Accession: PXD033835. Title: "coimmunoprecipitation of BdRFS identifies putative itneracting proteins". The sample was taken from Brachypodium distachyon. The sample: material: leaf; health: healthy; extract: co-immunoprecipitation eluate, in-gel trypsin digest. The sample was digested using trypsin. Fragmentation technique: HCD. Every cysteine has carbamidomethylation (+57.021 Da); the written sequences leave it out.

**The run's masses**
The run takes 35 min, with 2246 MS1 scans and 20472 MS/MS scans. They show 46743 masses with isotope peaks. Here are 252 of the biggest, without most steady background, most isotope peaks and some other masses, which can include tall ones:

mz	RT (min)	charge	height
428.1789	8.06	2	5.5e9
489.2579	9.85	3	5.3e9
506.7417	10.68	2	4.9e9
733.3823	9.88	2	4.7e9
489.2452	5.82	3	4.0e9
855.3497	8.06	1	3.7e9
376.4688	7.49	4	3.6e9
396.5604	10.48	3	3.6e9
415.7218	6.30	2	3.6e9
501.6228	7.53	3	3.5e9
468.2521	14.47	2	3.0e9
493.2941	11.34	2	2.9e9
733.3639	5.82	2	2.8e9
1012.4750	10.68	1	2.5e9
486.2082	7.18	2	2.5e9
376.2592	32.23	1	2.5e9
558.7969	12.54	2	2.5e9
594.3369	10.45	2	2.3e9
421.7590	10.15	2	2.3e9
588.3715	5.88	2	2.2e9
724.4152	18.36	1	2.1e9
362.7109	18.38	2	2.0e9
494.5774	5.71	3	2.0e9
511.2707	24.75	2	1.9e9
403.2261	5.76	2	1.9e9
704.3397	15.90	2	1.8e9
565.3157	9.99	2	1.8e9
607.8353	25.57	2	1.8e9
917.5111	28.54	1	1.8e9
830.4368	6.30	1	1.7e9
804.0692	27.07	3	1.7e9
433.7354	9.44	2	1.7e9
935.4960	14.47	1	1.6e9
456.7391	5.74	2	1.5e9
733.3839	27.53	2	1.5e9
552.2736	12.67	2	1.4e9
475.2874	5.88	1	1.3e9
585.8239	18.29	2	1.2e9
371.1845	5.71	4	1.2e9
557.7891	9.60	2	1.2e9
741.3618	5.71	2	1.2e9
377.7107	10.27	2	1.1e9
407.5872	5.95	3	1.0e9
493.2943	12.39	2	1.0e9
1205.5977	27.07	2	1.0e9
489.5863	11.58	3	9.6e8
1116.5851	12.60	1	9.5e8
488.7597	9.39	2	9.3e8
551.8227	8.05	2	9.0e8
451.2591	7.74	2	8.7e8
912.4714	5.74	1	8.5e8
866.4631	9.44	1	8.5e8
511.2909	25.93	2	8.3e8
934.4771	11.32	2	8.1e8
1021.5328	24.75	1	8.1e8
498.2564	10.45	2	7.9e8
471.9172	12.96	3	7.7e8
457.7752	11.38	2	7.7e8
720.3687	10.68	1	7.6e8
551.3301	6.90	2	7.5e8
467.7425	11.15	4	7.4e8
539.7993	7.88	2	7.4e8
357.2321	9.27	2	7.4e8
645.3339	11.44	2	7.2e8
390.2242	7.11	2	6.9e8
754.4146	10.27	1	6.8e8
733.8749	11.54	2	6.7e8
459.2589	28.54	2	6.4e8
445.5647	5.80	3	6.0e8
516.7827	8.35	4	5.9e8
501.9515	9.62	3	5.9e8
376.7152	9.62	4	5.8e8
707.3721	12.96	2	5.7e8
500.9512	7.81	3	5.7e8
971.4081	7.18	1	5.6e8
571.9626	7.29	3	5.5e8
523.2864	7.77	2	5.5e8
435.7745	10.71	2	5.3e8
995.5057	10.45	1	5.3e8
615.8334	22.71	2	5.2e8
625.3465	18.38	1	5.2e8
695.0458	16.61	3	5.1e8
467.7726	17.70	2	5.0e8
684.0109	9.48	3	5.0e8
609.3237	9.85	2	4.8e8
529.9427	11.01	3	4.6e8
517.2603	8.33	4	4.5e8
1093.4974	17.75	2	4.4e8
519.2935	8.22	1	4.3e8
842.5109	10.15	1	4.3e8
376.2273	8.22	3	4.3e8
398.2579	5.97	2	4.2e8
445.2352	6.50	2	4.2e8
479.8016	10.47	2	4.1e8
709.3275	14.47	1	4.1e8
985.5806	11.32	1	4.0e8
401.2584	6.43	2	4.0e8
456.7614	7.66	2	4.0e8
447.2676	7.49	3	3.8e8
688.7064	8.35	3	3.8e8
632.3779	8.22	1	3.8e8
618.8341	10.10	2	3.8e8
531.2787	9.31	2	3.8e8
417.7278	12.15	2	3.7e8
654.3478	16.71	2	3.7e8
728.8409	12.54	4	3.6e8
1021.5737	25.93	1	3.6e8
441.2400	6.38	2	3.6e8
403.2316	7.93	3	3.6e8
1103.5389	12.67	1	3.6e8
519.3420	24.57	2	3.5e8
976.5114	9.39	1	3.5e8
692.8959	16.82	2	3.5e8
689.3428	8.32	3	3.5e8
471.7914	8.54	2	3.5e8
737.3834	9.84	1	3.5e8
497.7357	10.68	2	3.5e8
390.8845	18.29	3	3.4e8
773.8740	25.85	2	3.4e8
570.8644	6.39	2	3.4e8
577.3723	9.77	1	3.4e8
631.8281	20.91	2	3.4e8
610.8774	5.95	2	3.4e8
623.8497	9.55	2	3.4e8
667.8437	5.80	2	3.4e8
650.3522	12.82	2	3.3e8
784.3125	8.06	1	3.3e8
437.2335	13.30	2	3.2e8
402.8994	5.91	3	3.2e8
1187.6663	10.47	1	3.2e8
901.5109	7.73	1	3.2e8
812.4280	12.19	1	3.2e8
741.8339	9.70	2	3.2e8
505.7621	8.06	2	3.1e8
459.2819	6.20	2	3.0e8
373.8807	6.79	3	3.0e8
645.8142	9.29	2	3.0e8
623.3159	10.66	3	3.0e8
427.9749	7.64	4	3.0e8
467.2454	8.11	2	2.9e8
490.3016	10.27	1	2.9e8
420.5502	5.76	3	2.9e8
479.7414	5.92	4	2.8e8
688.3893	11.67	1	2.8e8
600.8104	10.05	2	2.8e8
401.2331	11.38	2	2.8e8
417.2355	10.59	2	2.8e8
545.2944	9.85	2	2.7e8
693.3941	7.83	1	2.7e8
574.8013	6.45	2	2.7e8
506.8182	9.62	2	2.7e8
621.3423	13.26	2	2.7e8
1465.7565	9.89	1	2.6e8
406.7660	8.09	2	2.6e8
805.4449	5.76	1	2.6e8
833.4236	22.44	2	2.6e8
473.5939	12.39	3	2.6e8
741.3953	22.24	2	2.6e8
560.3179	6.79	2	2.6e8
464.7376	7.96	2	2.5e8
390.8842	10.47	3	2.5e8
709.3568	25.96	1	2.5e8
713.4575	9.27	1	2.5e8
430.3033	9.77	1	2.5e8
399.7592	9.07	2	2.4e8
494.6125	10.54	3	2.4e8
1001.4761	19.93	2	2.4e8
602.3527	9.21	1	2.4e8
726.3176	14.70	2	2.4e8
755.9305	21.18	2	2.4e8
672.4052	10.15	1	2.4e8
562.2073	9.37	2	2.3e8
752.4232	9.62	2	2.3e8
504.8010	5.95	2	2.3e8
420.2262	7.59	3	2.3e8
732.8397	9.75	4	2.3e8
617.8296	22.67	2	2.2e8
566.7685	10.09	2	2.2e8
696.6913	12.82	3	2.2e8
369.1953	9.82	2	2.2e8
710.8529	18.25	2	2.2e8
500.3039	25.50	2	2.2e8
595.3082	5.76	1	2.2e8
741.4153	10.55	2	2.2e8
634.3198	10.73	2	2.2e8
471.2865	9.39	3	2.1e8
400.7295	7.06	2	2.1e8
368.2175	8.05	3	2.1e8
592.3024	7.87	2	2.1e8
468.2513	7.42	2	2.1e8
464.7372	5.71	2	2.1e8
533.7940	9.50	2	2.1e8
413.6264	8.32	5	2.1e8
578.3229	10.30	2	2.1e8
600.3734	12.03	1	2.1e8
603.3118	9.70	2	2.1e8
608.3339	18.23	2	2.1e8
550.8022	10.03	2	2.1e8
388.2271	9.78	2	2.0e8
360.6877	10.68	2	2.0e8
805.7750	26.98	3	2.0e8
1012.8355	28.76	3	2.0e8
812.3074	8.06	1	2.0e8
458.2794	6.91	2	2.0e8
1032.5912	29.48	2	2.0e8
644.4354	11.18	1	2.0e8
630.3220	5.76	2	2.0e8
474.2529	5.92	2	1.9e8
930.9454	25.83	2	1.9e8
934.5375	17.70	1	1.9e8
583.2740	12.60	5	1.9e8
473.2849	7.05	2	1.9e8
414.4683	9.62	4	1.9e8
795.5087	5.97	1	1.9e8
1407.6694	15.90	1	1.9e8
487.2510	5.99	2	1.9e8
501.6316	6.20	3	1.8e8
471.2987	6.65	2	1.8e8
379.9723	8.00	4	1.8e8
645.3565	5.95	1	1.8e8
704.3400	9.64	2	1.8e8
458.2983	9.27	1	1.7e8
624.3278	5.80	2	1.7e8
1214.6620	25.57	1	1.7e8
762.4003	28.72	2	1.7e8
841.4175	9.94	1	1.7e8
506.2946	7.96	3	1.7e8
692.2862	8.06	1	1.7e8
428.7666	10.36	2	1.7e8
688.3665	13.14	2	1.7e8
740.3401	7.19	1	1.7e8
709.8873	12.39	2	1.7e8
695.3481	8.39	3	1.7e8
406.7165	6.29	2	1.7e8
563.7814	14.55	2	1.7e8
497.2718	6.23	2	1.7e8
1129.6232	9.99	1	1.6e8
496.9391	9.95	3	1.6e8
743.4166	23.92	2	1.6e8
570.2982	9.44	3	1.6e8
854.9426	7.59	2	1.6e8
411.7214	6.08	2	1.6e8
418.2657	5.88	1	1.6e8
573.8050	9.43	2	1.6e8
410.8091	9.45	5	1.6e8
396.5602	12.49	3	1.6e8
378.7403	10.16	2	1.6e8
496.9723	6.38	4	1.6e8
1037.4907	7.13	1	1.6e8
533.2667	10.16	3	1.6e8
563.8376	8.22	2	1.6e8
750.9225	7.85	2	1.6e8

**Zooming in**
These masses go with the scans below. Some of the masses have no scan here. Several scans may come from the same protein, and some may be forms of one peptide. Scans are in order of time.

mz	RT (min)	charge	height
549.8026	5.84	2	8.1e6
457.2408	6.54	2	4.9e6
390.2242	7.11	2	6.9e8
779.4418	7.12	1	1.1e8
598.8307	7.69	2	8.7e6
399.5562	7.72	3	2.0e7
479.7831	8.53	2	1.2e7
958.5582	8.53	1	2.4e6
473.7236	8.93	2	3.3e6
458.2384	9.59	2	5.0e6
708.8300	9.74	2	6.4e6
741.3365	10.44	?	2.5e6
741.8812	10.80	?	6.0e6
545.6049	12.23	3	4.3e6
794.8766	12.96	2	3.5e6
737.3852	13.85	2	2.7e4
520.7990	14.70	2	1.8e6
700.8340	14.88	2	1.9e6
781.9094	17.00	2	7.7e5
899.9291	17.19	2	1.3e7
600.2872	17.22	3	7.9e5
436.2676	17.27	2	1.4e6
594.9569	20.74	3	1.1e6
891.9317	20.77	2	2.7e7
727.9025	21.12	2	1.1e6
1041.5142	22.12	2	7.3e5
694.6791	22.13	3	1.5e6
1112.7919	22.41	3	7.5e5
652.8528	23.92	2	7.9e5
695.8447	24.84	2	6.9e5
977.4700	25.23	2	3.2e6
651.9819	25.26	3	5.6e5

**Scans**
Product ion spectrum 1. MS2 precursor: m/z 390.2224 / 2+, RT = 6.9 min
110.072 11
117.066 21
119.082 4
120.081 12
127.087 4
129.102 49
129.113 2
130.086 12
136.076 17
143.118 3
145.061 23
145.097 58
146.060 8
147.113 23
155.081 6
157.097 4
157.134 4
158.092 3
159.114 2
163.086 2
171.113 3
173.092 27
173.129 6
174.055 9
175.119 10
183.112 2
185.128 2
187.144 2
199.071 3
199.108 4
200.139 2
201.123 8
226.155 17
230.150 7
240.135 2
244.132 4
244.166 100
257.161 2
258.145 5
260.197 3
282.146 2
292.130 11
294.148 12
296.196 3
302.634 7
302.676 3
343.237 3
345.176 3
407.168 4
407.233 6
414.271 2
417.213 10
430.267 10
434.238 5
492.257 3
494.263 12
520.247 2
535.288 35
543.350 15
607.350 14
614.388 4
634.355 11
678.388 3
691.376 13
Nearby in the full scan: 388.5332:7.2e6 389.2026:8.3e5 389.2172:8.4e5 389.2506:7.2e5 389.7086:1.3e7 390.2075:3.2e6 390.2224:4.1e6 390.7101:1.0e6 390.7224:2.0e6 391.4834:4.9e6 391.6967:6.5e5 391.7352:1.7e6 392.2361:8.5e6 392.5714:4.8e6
Assignments:
129.102 → y1-H2O+
130.086 → y1-NH3+
145.097 → a2+
147.113 → y1+
155.081 → b2-H2O+
173.092 → b2+
230.150 → y2-CH4SO+
294.148 → y2+
343.237 → y3-CH4SO+
407.233 → y3+
430.267 → y4-CH4SO+
494.263 → y4+
543.350 → y5-CH4SO+
607.350 → y5+
614.388 → y6-CH4SO+
678.388 → y6+
Best hit: TALSLM(ox)K
Posterior probability: 98%
Close rivals: none found
From: Ribosomal protein (LOC100842737, I1HJY8)

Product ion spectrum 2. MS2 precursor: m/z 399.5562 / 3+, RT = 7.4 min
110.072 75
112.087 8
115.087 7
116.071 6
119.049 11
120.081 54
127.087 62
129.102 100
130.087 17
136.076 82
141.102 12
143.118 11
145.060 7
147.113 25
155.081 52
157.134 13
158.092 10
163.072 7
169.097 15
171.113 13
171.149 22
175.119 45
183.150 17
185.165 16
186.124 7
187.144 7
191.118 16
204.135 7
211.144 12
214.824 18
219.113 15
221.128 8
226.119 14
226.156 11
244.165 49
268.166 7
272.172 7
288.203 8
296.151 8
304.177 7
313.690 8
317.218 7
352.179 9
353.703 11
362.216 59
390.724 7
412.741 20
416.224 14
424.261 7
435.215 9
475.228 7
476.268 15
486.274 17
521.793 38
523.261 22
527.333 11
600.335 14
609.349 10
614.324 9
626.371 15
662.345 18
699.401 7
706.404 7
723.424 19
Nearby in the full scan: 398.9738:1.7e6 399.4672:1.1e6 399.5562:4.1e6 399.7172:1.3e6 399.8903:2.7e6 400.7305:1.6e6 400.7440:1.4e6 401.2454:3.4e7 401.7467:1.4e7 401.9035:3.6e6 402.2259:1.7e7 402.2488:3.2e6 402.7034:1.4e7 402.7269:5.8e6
Assignments:
112.087 → immonium R-NH3
120.081 → immonium F
127.087 → a2+
155.081 → b2+
158.092 → y1-NH3+
175.119 → y1+
226.119 → b3+
272.172 → y2+
313.690 → y5++
353.703 → y6-NH3++
362.216 → y6++
412.741 → y7++
486.274 → y8++
521.793 → y9++
609.349 → y5-NH3+
626.371 → y5+
706.404 → y6-NH3+
723.424 → y6+
Best hit: GPAFTPPTRPR
Posterior probability: 99%
Close rivals: none found
From: Ribosomal protein (LOC100842737, I1HJY8)

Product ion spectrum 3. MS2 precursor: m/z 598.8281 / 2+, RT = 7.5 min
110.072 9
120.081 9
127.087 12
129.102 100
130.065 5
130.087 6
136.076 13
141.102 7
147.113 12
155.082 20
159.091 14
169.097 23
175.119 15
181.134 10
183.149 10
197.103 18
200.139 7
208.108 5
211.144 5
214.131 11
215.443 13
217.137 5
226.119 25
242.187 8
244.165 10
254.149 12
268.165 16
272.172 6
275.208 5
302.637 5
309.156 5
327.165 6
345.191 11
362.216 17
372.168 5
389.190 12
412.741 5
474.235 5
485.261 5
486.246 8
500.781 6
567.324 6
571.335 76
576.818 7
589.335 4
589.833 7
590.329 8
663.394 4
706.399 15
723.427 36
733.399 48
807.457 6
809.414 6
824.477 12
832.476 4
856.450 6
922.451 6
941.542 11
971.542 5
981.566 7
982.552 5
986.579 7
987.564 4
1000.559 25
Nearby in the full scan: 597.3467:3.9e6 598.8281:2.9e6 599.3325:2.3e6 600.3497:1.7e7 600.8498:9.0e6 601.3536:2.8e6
Same neutral mass as scan 2, in a different charge state and at about the same time. Recurring here: that scan's b2+, b3+, y1+, y2+, y6+, y6++ and y7++.
Assignments:
120.081 → immonium F
127.087 → a2+
155.082 → b2+
175.119 → y1+
208.108 → b3-H2O+
226.119 → b3+
272.172 → y2+
362.216 → y6++
412.741 → y7++
474.235 → b5+
706.399 → y6-NH3+
723.427 → y6+
824.477 → y7+
971.542 → y8+
Best hit: GPAFTPPTRPR
Posterior probability: 90%
Close rivals: none found
From: Ribosomal protein (LOC100842737, I1HJY8)

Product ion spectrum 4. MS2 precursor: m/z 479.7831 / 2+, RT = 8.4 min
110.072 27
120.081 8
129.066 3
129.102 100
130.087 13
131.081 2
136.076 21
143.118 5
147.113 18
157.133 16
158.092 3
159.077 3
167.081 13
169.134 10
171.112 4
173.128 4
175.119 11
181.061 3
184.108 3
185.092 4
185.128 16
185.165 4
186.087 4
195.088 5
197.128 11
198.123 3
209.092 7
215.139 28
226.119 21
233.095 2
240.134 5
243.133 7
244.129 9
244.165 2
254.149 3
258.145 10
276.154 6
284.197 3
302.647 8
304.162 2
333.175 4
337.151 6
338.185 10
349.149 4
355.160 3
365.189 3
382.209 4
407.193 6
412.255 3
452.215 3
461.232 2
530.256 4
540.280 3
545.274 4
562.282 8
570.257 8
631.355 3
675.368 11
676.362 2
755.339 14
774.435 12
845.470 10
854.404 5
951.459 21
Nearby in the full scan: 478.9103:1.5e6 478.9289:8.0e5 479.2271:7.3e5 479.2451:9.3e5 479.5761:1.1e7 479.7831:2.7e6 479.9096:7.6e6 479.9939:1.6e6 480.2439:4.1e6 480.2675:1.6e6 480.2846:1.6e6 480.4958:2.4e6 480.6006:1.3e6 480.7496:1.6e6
Assignments:
129.102 → y1-H2O+
130.087 → y1-NH3+
147.113 → y1+
157.133 → a2+
185.128 → b2+
258.145 → y2-H2O+
276.154 → y2+
284.197 → b3+
333.175 → y3+
338.185 → y6++
461.232 → y4+
562.282 → y5+
675.368 → y6+
774.435 → y7+
845.470 → y8+
Best hit: IAVLTQGEK
Posterior probability: 99%
Close rivals: none found
From: Ribosomal protein (LOC100842737, I1HJY8)
Probable co-eluting peptide: LEDKPVGQYMEK, 3+, precursor 479.58. Ions: b2+ 243.133, y3+ 407.193, y4+ 570.257, y6+ 755.339, y7+ 854.404, y8+ 951.459

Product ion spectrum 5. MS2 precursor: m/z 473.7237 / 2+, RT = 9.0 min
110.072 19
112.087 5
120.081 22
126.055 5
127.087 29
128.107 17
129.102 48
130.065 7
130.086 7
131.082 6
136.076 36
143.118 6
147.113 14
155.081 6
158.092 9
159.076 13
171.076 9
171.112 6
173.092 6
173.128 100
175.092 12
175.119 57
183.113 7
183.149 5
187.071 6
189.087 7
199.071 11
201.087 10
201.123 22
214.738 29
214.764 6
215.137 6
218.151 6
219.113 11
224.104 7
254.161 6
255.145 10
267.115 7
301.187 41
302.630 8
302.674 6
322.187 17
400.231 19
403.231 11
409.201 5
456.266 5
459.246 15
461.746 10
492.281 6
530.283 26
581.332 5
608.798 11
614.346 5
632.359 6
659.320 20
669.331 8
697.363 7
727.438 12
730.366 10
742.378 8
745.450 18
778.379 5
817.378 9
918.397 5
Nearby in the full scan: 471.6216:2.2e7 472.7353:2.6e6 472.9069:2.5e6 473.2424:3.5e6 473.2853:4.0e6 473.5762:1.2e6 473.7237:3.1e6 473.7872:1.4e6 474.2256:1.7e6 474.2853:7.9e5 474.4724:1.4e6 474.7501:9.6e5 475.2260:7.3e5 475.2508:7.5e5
Assignments:
110.072 → immonium H
112.087 → immonium R-NH3
120.081 → immonium F
158.092 → y1-NH3+
175.119 → y1+
189.087 → a2+
199.071 → b2-H2O+
322.187 → y2+
409.201 → y7++
459.246 → y3+
530.283 → y4+
659.320 → y5+
730.366 → y6+
Best hit: ESAEAHFR
Posterior probability: 99%
Close rivals: none found
From: Ribosomal protein (LOC100842737, I1HJY8)

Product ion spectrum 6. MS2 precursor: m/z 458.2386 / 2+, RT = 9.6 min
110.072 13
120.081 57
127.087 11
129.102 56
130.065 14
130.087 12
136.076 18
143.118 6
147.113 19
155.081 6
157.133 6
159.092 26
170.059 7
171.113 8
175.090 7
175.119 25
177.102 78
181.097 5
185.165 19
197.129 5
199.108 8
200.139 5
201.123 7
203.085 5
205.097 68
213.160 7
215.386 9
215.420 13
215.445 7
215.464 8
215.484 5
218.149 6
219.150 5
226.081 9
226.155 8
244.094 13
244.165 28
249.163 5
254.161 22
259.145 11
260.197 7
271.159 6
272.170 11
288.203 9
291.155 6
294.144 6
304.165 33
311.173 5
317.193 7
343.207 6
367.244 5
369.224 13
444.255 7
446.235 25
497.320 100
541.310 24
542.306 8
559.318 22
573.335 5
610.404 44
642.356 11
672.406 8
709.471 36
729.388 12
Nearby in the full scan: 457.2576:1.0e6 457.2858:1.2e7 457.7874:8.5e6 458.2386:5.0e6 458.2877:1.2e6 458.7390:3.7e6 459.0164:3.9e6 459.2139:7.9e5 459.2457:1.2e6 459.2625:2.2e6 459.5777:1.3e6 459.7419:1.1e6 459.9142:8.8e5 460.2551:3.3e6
Assignments:
159.092 → immonium W
175.119 → y1+
254.161 → y2-H2O+
271.159 → y5++
272.170 → y2+
343.207 → y3+
444.255 → y4+
541.310 → y5+
642.356 → y6+
729.388 → y7+
Best hit: WSTPTAPR
Posterior probability: 90%
Close rivals: none found
From: ATP-dependent Clp protease proteolytic subunit (LOC100841936, I1HFT6)

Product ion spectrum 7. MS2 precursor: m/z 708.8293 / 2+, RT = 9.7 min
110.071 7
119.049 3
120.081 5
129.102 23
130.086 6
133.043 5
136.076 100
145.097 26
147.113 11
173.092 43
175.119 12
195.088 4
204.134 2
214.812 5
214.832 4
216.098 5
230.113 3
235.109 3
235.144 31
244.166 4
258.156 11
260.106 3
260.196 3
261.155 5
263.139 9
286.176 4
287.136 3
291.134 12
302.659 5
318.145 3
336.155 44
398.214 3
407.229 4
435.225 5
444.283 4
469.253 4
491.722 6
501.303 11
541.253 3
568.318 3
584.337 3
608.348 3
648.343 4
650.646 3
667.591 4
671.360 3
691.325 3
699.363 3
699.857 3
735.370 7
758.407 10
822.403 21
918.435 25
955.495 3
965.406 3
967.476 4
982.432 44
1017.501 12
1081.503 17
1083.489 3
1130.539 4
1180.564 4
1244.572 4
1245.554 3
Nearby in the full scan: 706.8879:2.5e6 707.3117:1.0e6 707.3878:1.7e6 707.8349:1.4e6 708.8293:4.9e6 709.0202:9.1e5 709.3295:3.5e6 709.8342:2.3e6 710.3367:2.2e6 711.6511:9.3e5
Assignments:
129.102 → y1-H2O+
130.086 → y1-NH3+
133.043 → immonium C(cam)
136.076 → immonium Y
145.097 → a2+
147.113 → y1+
173.092 → b2+
235.109 → int AY
235.144 → int YV-CO
260.106 → int VC
260.196 → y2+
263.139 → int YV
318.145 → b3-H2O+
336.155 → b3+
407.229 → a4+
435.225 → b4+
444.283 → y4+
491.722 → y9++
501.303 → y5+
541.253 → y10++
584.337 → y6-CH4SO+
648.343 → y6+
735.370 → y7+
758.407 → y8-CH4SO+
822.403 → y8+
918.435 → y9-CH4SO+
965.406 → y9-NH3+
982.432 → y9+
1017.501 → y10-CH4SO+
1081.503 → y10+
1180.564 → y11-CH4SO+
1244.572 → y11+
Best hit: TAYVCSSM(ox)GPSIK
Posterior probability: 99%
Close rivals: none found
From: Ribosomal protein (LOC100842737, I1HJY8)

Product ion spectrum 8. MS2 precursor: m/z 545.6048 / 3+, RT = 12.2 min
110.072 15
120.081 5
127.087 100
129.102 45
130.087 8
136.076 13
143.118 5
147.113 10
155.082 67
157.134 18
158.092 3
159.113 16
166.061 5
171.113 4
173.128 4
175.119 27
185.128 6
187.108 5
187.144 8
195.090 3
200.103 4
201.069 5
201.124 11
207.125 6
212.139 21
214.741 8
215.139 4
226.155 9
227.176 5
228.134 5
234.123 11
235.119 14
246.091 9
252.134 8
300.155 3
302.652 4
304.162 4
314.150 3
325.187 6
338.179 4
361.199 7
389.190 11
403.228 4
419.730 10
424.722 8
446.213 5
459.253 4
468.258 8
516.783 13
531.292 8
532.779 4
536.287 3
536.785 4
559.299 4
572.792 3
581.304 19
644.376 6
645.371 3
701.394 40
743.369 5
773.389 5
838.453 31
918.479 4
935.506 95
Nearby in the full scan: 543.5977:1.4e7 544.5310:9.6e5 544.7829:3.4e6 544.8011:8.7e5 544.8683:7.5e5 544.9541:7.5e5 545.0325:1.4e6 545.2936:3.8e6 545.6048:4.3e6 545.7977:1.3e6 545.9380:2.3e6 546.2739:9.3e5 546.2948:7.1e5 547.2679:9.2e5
Assignments:
136.076 → immonium Y
158.092 → y1-NH3+
175.119 → y1+
246.091 → b2+
532.779 → y8++
572.792 → y9-NH3++
581.304 → y9++
743.369 → y12-H2O++
773.389 → y6+
Best hit: MNLDPKYNDQQLR
Posterior probability: 90%
Close rivals: none found
From: Ribosomal protein (LOC100842737, I1HJY8)

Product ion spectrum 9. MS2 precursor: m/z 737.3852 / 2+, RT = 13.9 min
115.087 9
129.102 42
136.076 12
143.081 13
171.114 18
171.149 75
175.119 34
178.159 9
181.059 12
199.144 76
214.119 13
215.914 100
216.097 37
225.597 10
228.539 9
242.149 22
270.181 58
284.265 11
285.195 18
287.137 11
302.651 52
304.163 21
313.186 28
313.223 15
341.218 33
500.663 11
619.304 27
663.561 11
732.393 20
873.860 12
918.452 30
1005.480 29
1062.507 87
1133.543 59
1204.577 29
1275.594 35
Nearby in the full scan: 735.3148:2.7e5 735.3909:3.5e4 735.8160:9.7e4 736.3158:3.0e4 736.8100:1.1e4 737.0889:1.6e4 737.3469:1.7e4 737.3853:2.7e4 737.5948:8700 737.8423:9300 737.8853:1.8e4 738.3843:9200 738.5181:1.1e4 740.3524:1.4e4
Assignments:
115.087 → int AA-CO
143.081 → int AA
171.114 → int VA
171.149 → a2+
175.119 → y1+
199.144 → b2+
214.119 → int AAA
216.097 → int AGS
242.149 → int VAA
270.181 → b3+
287.137 → y2-NH3+
304.163 → y2+
313.186 → int VAAA
313.223 → a4+
341.218 → b4+
619.304 → y5+
732.393 → y6+
918.452 → y8+
1005.480 → y9+
1062.507 → y10+
1133.543 → y11+
1204.577 → y12+
Best hit: VVAAAGSGELSVEER
Posterior probability: 99%
Close rivals: none found
From: GF14c1 protein (LOC100821125, I1I805)

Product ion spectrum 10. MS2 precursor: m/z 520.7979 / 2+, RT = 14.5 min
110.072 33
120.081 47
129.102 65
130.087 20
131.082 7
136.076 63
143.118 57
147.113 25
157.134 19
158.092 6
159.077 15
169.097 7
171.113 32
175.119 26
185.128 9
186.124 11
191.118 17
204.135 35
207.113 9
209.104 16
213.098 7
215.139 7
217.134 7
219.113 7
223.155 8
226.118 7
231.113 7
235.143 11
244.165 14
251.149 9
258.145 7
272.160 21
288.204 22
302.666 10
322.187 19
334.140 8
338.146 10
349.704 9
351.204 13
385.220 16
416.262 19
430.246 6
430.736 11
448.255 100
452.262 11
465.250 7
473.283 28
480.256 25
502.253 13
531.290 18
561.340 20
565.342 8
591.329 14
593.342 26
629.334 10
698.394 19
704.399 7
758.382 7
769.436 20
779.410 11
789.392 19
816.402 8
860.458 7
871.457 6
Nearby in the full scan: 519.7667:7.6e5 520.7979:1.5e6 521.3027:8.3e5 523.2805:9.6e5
Assignments:
110.072 → immonium H
120.081 → immonium F
129.102 → y1-H2O+
130.087 → y1-NH3+
131.082 → a2+
143.118 → int GI-CO
147.113 → y1+
157.134 → int IA-CO
159.077 → b2+
171.113 → int GI
185.128 → int IA
186.124 → y2-H2O+
204.135 → y2+
209.104 → int AH
223.155 → int HI-CO
244.165 → a3+
251.149 → int HI
272.160 → b3+
322.187 → int IAH
349.704 → y6++
351.204 → y3+
385.220 → y7++
430.246 → y4-H2O+
448.255 → y4+
452.262 → a5+
480.256 → b5+
561.340 → y5+
565.342 → a6+
593.342 → b6+
698.394 → y6+
769.436 → y7+
Best hit: TGIAHIPFGK
Posterior probability: 99%
Close rivals: none found
From: Ribosomal protein (LOC100842737, I1HJY8)

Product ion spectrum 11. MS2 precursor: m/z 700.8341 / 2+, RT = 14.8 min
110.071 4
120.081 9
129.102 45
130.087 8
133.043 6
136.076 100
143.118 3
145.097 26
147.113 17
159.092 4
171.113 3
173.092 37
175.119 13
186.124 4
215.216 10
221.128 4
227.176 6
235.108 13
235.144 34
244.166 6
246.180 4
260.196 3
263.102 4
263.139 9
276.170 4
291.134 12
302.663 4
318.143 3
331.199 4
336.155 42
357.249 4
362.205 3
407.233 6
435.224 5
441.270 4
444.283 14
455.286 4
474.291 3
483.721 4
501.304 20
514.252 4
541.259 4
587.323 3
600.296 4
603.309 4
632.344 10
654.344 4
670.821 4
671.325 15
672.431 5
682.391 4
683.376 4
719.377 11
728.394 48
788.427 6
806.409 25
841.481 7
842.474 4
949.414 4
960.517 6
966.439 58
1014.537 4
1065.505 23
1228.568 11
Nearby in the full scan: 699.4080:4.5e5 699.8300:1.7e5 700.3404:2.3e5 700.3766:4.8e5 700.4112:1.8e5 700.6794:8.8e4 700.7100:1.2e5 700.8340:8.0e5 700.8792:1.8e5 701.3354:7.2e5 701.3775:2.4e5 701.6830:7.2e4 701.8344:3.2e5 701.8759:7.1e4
Compared with scan 7, this peptide measures about 15.99 Da lighter. The peaks in common include that scan's b2+, b3+, b4+, y1+, y2+, y4+ and y5+. Moved by the same mass, divided by the ion's charge: that scan's y6+ to 632.344, y7+ to 719.377, y8+ to 806.409, y9+ to 966.439, y9++ to 483.721.
Assignments:
129.102 → y1-H2O+
130.087 → y1-NH3+
133.043 → immonium C(cam)
136.076 → immonium Y
145.097 → a2+
147.113 → y1+
173.092 → b2+
235.108 → int AY
235.144 → int YV-CO
260.196 → y2+
263.139 → int YV
318.143 → b3-H2O+
336.155 → b3+
435.224 → b4+
444.283 → y4+
483.721 → y9++
501.304 → y5+
632.344 → y6+
719.377 → y7+
806.409 → y8+
949.414 → y9-NH3+
966.439 → y9+
1065.505 → y10+
1228.568 → y11+
Best hit: TAYVCSSMGPSIK
Posterior probability: 99%
Close rivals: none found
From: Ribosomal protein (LOC100842737, I1HJY8)

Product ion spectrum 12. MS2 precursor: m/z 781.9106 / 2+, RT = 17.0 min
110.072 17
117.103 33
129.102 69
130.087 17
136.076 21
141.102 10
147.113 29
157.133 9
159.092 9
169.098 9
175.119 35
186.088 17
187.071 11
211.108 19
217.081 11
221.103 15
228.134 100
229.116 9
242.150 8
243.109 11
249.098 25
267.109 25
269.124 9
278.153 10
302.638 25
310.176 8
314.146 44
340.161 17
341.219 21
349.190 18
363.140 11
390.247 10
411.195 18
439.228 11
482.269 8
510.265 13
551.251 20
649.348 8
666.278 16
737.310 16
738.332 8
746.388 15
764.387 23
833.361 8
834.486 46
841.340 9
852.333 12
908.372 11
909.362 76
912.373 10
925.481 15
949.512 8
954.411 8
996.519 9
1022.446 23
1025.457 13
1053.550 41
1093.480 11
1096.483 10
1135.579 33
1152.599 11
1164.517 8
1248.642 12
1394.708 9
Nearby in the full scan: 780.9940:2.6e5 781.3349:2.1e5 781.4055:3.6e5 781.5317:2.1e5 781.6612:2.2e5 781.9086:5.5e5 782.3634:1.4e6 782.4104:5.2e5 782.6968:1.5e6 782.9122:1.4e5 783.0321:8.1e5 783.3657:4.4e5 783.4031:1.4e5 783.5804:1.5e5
Assignments:
136.076 → immonium Y
141.102 → a2+
169.098 → b2+
175.119 → y1+
186.088 → int GGA
228.134 → int GAV
243.109 → int GGGA
269.124 → int PGGG
340.161 → b5+
411.195 → b6+
439.228 → int PGGGAV
482.269 → a7+
510.265 → b7+
649.348 → y6+
746.388 → y16++
925.481 → y8+
996.519 → y9+
1053.550 → y10+
1135.579 → y11-NH3+
1152.599 → y11+
1394.708 → y15+
Best hit: APGGGAVGAYLGMTGKR
Posterior probability: 99%
Close rivals: none found
From: 3-hydroxyisobutyryl-CoA hydrolase (LOC100823548, I1GXN4)

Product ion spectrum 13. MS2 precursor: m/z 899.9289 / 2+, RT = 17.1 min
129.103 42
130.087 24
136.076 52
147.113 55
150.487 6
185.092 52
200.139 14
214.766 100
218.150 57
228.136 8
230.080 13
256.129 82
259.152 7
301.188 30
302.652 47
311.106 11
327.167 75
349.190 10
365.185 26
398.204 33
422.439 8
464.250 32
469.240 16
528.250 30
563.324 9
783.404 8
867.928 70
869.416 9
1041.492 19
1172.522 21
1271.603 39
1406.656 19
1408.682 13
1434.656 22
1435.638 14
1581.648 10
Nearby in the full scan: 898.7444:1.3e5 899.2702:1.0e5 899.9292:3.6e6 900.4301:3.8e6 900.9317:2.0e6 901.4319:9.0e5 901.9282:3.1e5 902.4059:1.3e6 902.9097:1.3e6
Assignments:
129.103 → y1-H2O+
130.087 → y1-NH3+
136.076 → immonium Y
147.113 → y1+
185.092 → b2+
200.139 → y2-H2O+
218.150 → y2+
228.136 → a3+
256.129 → b3+
301.188 → y3-CH4SO+
311.106 → int YM(ox)
327.167 → b4+
365.185 → y3+
398.204 → b5+
464.250 → y4-CH4SO+
469.240 → b6+
528.250 → y4+
783.404 → b9+
867.928 → parent-CH4SO++
1041.492 → b11+
1172.522 → b12+
1271.603 → b13+
1408.682 → y13-CH4SO+
1434.656 → b14+
Best hit: (ac)-AAAAAAGTREEMVYM(ox)AK
Posterior probability: 99%
Close rivals: none found
From: GF14c1 protein (LOC100821125, I1I805)

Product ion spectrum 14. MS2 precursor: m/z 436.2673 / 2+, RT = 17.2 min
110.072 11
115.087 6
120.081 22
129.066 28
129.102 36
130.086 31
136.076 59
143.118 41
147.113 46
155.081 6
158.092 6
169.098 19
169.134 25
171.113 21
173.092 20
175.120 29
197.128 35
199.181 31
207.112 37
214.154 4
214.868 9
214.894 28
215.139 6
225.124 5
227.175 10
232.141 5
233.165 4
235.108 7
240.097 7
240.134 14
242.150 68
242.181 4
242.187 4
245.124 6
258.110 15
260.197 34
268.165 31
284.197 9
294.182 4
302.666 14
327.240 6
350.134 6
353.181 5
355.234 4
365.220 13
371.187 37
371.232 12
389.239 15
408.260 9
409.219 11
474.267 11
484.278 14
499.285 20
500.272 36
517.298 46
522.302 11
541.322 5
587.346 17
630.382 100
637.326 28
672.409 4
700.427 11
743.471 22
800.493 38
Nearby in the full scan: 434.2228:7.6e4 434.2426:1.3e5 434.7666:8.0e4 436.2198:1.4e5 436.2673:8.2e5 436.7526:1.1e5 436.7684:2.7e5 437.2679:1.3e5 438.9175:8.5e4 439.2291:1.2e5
Assignments:
129.066 → b2+
129.102 → y1-H2O+
130.086 → y1-NH3+
147.113 → y1+
214.154 → a3+
242.150 → b3+
242.187 → y2-H2O+
260.197 → y2+
284.197 → int GLL
327.240 → a4+
355.234 → b4+
371.232 → y3-H2O+
389.239 → y3+
484.278 → int LLQE
499.285 → y4-H2O+
500.272 → y4-NH3+
517.298 → y4+
630.382 → y5+
743.471 → y6+
800.493 → y7+
Best hit: AGLLQEIK
Posterior probability: 99%
Close rivals: none found
From: 30S ribosomal protein S21, chloroplastic (LOC100828601, I1HY53)

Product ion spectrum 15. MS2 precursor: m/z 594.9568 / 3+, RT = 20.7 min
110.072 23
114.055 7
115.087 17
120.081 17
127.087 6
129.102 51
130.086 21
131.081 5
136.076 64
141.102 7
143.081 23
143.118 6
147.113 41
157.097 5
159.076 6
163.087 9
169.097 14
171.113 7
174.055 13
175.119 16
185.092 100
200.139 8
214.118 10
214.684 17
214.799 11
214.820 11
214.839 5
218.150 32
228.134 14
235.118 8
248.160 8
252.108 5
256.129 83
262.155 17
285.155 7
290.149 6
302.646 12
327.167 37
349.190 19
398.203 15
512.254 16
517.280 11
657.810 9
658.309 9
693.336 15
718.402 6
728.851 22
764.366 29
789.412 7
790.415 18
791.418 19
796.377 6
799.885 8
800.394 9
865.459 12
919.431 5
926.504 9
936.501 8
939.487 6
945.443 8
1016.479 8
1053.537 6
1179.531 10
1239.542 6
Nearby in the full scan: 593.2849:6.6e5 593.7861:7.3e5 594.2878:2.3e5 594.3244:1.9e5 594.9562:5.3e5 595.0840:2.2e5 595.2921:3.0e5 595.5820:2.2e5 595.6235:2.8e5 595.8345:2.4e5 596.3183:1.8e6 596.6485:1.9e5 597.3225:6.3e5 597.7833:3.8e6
Compared with scan 13, this peptide measures about 15.99 Da lighter. Shared peaks include that scan's b2+, b3+, b4+, b5+, y1+ and y2+. Shifted by that mass: that scan's y3+ to 349.190, y4+ to 512.254.
Assignments:
114.055 → b1+
115.087 → int AA-CO
129.102 → y1-H2O+
130.086 → y1-NH3+
131.081 → int GT-CO
136.076 → immonium Y
143.081 → int AA
147.113 → y1+
157.097 → a2+
159.076 → int GT
185.092 → b2+
200.139 → y2-H2O+
214.118 → int AAA
218.150 → y2+
228.134 → a3+
256.129 → b3+
285.155 → int AAAA
327.167 → b4+
349.190 → y3+
398.203 → b5+
512.254 → y4+
657.810 → y11++
658.309 → y11++ isotope
693.336 → y12++
728.851 → y13++
764.366 → y14++
799.885 → y15++
Best hit: (ac)-AAAAAAGTREEMVYMAK
Posterior probability: 99%
Close rivals: none found
From: GF14c1 protein (LOC100821125, I1I805)

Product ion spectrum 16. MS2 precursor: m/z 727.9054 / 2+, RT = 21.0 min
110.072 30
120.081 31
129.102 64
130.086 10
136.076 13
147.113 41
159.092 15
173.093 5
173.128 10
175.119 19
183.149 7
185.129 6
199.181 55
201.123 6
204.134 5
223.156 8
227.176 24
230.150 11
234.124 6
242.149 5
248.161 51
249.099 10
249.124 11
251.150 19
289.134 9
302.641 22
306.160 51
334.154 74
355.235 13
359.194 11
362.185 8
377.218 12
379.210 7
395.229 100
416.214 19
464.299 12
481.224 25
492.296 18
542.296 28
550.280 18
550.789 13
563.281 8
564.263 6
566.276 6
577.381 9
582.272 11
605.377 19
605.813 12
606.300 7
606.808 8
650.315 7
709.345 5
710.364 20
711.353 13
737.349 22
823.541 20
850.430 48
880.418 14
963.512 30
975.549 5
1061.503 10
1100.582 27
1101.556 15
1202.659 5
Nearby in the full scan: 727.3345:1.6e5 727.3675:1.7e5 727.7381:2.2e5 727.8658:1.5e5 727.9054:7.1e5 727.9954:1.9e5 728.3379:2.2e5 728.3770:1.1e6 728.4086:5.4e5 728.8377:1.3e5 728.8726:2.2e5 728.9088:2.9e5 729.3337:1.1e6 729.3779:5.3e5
Assignments:
110.072 → immonium H
120.081 → immonium F
129.102 → y1-H2O+
130.086 → y1-NH3+
147.113 → y1+
199.181 → a2+
227.176 → b2+
355.235 → b3+
359.194 → y3+
379.210 → int LQH
416.214 → y4+
464.299 → a4+
492.296 → b4+
550.789 → y10++
563.281 → y5+
577.381 → a5+
605.377 → b5+
605.813 → y11-H2O++
606.300 → y11-NH3++
650.315 → y6+
737.349 → y7+
850.430 → y8+
963.512 → y9+
1100.582 → y10+
Best hit: LLQHIISSFGPDK
Posterior probability: 99%
Close rivals: none found
From: 3-hydroxyisobutyryl-CoA hydrolase (LOC100823548, I1GXN4)

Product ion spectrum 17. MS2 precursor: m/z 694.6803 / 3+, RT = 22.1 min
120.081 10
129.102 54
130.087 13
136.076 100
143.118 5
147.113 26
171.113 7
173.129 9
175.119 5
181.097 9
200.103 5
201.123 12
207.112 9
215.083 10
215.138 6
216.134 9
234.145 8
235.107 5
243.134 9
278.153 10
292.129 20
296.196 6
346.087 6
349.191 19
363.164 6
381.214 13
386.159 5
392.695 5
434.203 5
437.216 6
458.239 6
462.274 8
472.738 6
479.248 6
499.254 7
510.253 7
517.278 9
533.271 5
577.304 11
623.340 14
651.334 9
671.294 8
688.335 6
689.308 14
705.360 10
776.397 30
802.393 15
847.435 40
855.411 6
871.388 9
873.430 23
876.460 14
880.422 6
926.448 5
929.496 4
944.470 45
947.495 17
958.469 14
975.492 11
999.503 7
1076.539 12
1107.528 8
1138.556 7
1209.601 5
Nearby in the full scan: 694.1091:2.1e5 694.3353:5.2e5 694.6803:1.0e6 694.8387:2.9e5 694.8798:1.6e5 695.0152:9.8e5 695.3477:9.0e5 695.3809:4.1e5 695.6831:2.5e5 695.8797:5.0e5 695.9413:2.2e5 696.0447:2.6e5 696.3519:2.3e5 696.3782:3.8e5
Assignments:
129.102 → y1-H2O+
130.087 → y1-NH3+
136.076 → immonium Y
147.113 → y1+
200.103 → int QA
207.112 → int AY-CO
215.138 → int TL
216.134 → a2+
235.107 → int AY
278.153 → y2+
292.129 → int YQ
349.191 → y3+
363.164 → int AYQ
392.695 → b8-H2O++
434.203 → int AAYQ
437.216 → b9++
462.274 → y4+
472.738 → b10++
479.248 → y9-H2O++
577.304 → y5+
671.294 → b7-H2O+
688.335 → y6-NH3+
689.308 → b7+
705.360 → y6+
776.397 → y7+
802.393 → b8+
847.435 → y8+
873.430 → b9+
944.470 → b10+
958.469 → y9-NH3+
975.492 → y9+
1107.528 → b11+
1138.556 → y10+
1209.601 → y11+
Best hit: KDAADSTLAAYQAAQDIAMK
Posterior probability: 99%
Close rivals: none found
From: GF14c1 protein (LOC100821125, I1I805)
Probable co-eluting peptide: ISIEAGSTLGWQK, 2+, precursor 695.38. Ions: b2+ 201.123, y8+ 876.460, b10+ 929.496, y9+ 947.495, y10+ 1076.539

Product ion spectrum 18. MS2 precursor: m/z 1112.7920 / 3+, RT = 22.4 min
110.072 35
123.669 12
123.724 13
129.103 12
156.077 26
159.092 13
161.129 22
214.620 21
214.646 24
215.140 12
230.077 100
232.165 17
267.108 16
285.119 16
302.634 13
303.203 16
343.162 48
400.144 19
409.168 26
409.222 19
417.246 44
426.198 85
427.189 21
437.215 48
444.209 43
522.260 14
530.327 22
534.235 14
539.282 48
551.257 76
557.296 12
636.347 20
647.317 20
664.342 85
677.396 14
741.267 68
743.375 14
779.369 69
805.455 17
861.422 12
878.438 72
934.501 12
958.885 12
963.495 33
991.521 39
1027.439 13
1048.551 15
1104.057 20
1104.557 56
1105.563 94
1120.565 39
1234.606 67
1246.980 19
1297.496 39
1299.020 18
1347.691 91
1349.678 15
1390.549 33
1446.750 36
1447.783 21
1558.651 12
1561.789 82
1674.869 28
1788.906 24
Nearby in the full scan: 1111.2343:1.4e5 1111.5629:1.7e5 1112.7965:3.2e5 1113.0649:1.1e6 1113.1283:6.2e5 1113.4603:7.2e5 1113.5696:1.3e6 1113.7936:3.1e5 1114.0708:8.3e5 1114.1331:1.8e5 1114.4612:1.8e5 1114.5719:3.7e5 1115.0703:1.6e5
Assignments:
110.072 → immonium H
156.077 → y1+
159.092 → immonium W
230.077 → b2+
267.108 → y2-H2O+
285.119 → y2+
343.162 → b3+
400.144 → y3+
426.198 → b4-H2O+
427.189 → b4-NH3+
444.209 → b4+
539.282 → b5-H2O+
557.296 → b5+
741.267 → y6+
743.375 → b6+
958.885 → y17++
1027.439 → y9+
1246.980 → y22++
1297.496 → y23++
1390.549 → y24++
1558.651 → y13+
Best hit: DNLTLWTSDMQDDAGDEMRDASKPEDDEH
Posterior probability: 90%
Close rivals: none found
From: GF14c1 protein (LOC100821125, I1I805)

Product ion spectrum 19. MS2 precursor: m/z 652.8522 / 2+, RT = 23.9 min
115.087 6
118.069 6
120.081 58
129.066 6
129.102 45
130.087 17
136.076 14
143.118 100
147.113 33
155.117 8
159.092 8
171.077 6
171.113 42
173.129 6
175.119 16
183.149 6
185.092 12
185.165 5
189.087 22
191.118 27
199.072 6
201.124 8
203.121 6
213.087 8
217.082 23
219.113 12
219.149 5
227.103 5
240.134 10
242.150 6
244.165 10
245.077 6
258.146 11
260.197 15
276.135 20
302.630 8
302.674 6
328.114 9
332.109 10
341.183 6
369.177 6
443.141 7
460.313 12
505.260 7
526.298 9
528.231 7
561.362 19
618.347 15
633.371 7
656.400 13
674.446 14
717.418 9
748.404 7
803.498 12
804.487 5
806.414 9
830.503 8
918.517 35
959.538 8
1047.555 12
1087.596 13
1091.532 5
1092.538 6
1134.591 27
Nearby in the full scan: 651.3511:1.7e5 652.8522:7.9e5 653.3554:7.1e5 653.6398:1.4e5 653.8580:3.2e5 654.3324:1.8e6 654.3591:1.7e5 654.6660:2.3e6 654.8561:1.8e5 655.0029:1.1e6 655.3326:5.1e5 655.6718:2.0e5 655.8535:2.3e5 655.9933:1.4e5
Assignments:
129.102 → y1-H2O+
130.087 → y1-NH3+
143.118 → a2+
147.113 → y1+
171.077 → int TS-H2O
171.113 → b2+
173.129 → int LS-CO
189.087 → int TS
199.072 → int SE-H2O
201.124 → int LS
217.082 → int SE
240.134 → b3-H2O+
245.077 → int ED
258.146 → b3+
260.197 → y2+
332.109 → int SED
369.177 → b4-H2O+
460.313 → y4+
561.362 → y5+
674.446 → y6+
918.517 → y8+
1047.555 → y9+
1134.591 → y10+
Best hit: GLSEDELTSIIK
Posterior probability: 99%
Close rivals: none found
From: RRM domain-containing protein (LOC100838709, I1I0H3)

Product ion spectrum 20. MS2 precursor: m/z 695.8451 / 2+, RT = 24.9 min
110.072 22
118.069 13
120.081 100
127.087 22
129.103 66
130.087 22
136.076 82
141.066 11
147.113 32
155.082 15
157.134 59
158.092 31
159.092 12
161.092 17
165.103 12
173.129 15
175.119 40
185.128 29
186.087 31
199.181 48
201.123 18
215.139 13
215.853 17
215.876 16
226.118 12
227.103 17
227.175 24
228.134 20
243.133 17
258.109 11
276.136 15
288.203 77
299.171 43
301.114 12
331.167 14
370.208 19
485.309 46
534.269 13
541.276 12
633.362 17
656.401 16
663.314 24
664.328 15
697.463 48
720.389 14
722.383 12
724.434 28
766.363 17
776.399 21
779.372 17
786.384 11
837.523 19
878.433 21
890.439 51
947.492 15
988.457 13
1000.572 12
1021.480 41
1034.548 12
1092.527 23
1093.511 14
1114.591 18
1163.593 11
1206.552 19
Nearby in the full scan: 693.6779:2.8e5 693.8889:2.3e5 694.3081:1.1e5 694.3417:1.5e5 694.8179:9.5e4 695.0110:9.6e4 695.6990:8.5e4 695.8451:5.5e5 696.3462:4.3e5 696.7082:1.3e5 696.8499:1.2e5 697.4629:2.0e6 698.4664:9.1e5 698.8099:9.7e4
Assignments:
157.134 → a2+
158.092 → y1-NH3+
175.119 → y1+
185.128 → b2+
288.203 → y2+
299.171 → b3+
370.208 → b4+
534.269 → y4+
663.314 → y5+
776.399 → y6+
890.439 → y7+
988.457 → b9+
1021.480 → y8+
1092.527 → y9+
1206.552 → y10+
Best hit: ALNAMNLEMDLR
Posterior probability: 99%
Close rivals: none found
From: 3-hydroxyisobutyryl-CoA hydrolase (LOC100823548, I1GXN4)

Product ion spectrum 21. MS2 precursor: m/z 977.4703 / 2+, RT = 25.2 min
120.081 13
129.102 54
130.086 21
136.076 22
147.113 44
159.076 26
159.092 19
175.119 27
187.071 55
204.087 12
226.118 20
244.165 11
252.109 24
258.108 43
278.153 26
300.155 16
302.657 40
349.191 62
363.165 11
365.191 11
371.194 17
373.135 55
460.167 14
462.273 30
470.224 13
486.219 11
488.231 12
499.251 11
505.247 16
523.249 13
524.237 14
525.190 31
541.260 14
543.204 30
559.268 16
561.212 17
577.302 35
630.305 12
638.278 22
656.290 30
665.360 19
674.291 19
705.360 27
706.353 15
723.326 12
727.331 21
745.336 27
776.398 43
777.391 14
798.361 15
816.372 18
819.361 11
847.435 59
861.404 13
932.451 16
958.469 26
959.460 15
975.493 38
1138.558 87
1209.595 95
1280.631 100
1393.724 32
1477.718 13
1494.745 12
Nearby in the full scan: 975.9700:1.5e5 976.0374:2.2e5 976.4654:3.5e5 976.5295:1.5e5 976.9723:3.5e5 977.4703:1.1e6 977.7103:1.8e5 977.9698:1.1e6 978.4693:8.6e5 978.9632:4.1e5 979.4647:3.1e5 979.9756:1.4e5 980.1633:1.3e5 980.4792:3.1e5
Compared with scan 17, the neutral mass is about 128.09 Da lighter. Recurring here: scan 17's y4+, y5+, y6+, y7+, y8+, y9+, y10+ and y11+. Moved by the same mass: scan 17's b7+ to 561.212 (b6+ here), b9+ to 745.336 (b8+ here), b10+ to 816.372 (b9+ here).
Assignments:
129.102 → y1-H2O+
130.086 → y1-NH3+
136.076 → immonium Y
147.113 → y1+
159.076 → a2+
187.071 → b2+
258.108 → b3+
278.153 → y2+
300.155 → int DIA
349.191 → y3+
363.165 → int AYQ
373.135 → b4+
460.167 → b5+
462.273 → y4+
543.204 → b6-H2O+
561.212 → b6+
577.302 → y5+
656.290 → b7-H2O+
705.360 → y6+
727.331 → b8-H2O+
745.336 → b8+
776.398 → y7+
798.361 → b9-H2O+
816.372 → b9+
847.435 → y8+
958.469 → y9-NH3+
975.493 → y9+
1138.558 → y10+
1209.595 → y11+
1280.631 → y12+
1393.724 → y13+
Best hit: DAADSTLAAYQAAQDIAMK
Posterior probability: 99%
Close rivals: none found
From: GF14c1 protein (LOC100821125, I1I805)

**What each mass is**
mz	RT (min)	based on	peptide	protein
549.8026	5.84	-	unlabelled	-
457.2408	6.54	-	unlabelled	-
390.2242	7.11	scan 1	TALSLM(ox)K	Ribosomal protein (I1HJY8)
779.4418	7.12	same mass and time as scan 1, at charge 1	TALSLM(ox)K	Ribosomal protein (I1HJY8)
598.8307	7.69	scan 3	GPAFTPPTRPR	Ribosomal protein (I1HJY8)
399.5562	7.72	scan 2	GPAFTPPTRPR	Ribosomal protein (I1HJY8)
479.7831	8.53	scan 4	IAVLTQGEK	Ribosomal protein (I1HJY8)
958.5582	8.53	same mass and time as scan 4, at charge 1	IAVLTQGEK	Ribosomal protein (I1HJY8)
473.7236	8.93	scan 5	ESAEAHFR	Ribosomal protein (I1HJY8)
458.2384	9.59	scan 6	WSTPTAPR	ATP-dependent Clp protease proteolytic subunit (I1HFT6)
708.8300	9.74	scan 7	TAYVCSSM(ox)GPSIK	Ribosomal protein (I1HJY8)
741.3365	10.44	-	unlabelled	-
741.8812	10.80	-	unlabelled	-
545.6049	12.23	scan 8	MNLDPKYNDQQLR	Ribosomal protein (I1HJY8)
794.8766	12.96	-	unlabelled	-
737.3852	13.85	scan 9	VVAAAGSGELSVEER	GF14c1 protein (I1I805)
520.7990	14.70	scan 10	TGIAHIPFGK	Ribosomal protein (I1HJY8)
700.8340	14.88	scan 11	TAYVCSSMGPSIK	Ribosomal protein (I1HJY8)
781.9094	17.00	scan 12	APGGGAVGAYLGMTGKR	3-hydroxyisobutyryl-CoA hydrolase (I1GXN4)
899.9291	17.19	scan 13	(ac)-AAAAAAGTREEMVYM(ox)AK	GF14c1 protein (I1I805)
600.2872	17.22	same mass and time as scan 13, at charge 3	(ac)-AAAAAAGTREEMVYM(ox)AK	GF14c1 protein (I1I805)
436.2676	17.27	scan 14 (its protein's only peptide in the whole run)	AGLLQEIK	30S ribosomal protein S21, chloroplastic (I1HY53) (rests on one peptide)
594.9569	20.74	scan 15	(ac)-AAAAAAGTREEMVYMAK	GF14c1 protein (I1I805)
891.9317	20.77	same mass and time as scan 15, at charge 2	(ac)-AAAAAAGTREEMVYMAK	GF14c1 protein (I1I805)
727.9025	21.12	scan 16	LLQHIISSFGPDK	3-hydroxyisobutyryl-CoA hydrolase (I1GXN4)
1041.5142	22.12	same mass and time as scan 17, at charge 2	KDAADSTLAAYQAAQDIAMK	GF14c1 protein (I1I805)
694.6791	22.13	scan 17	KDAADSTLAAYQAAQDIAMK	GF14c1 protein (I1I805)
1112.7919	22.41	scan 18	DNLTLWTSDMQDDAGDEMRDASKPEDDEH	GF14c1 protein (I1I805)
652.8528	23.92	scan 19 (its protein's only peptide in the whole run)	GLSEDELTSIIK	RRM domain-containing protein (I1I0H3) (rests on one peptide)
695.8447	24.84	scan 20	ALNAMNLEMDLR	3-hydroxyisobutyryl-CoA hydrolase (I1GXN4)
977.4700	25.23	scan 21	DAADSTLAAYQAAQDIAMK	GF14c1 protein (I1I805)
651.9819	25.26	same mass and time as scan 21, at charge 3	DAADSTLAAYQAAQDIAMK	GF14c1 protein (I1I805)

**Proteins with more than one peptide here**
- Scans 1, 2, 3, 4, 5, 7, 8, 10 and 11: 7 peptides of Ribosomal protein (LOC100842737, I1HJY8). These scans cover residues 92-102, 137-143, 152-172, 187-195, 280-289 and 323-335 of its 350 residues.
- Scans 9, 13, 15, 17, 18 and 21: 5 peptides of GF14c1 protein (LOC100821125, I1I805). These scans cover residues 2-18, 36-50, 150-169 and 234-262 of its 262 residues.
- Scans 12, 16 and 20: 3 peptides of 3-hydroxyisobutyryl-CoA hydrolase (LOC100823548, I1GXN4). These scans cover residues 74-85, 207-223 and 285-297 of its 425 residues.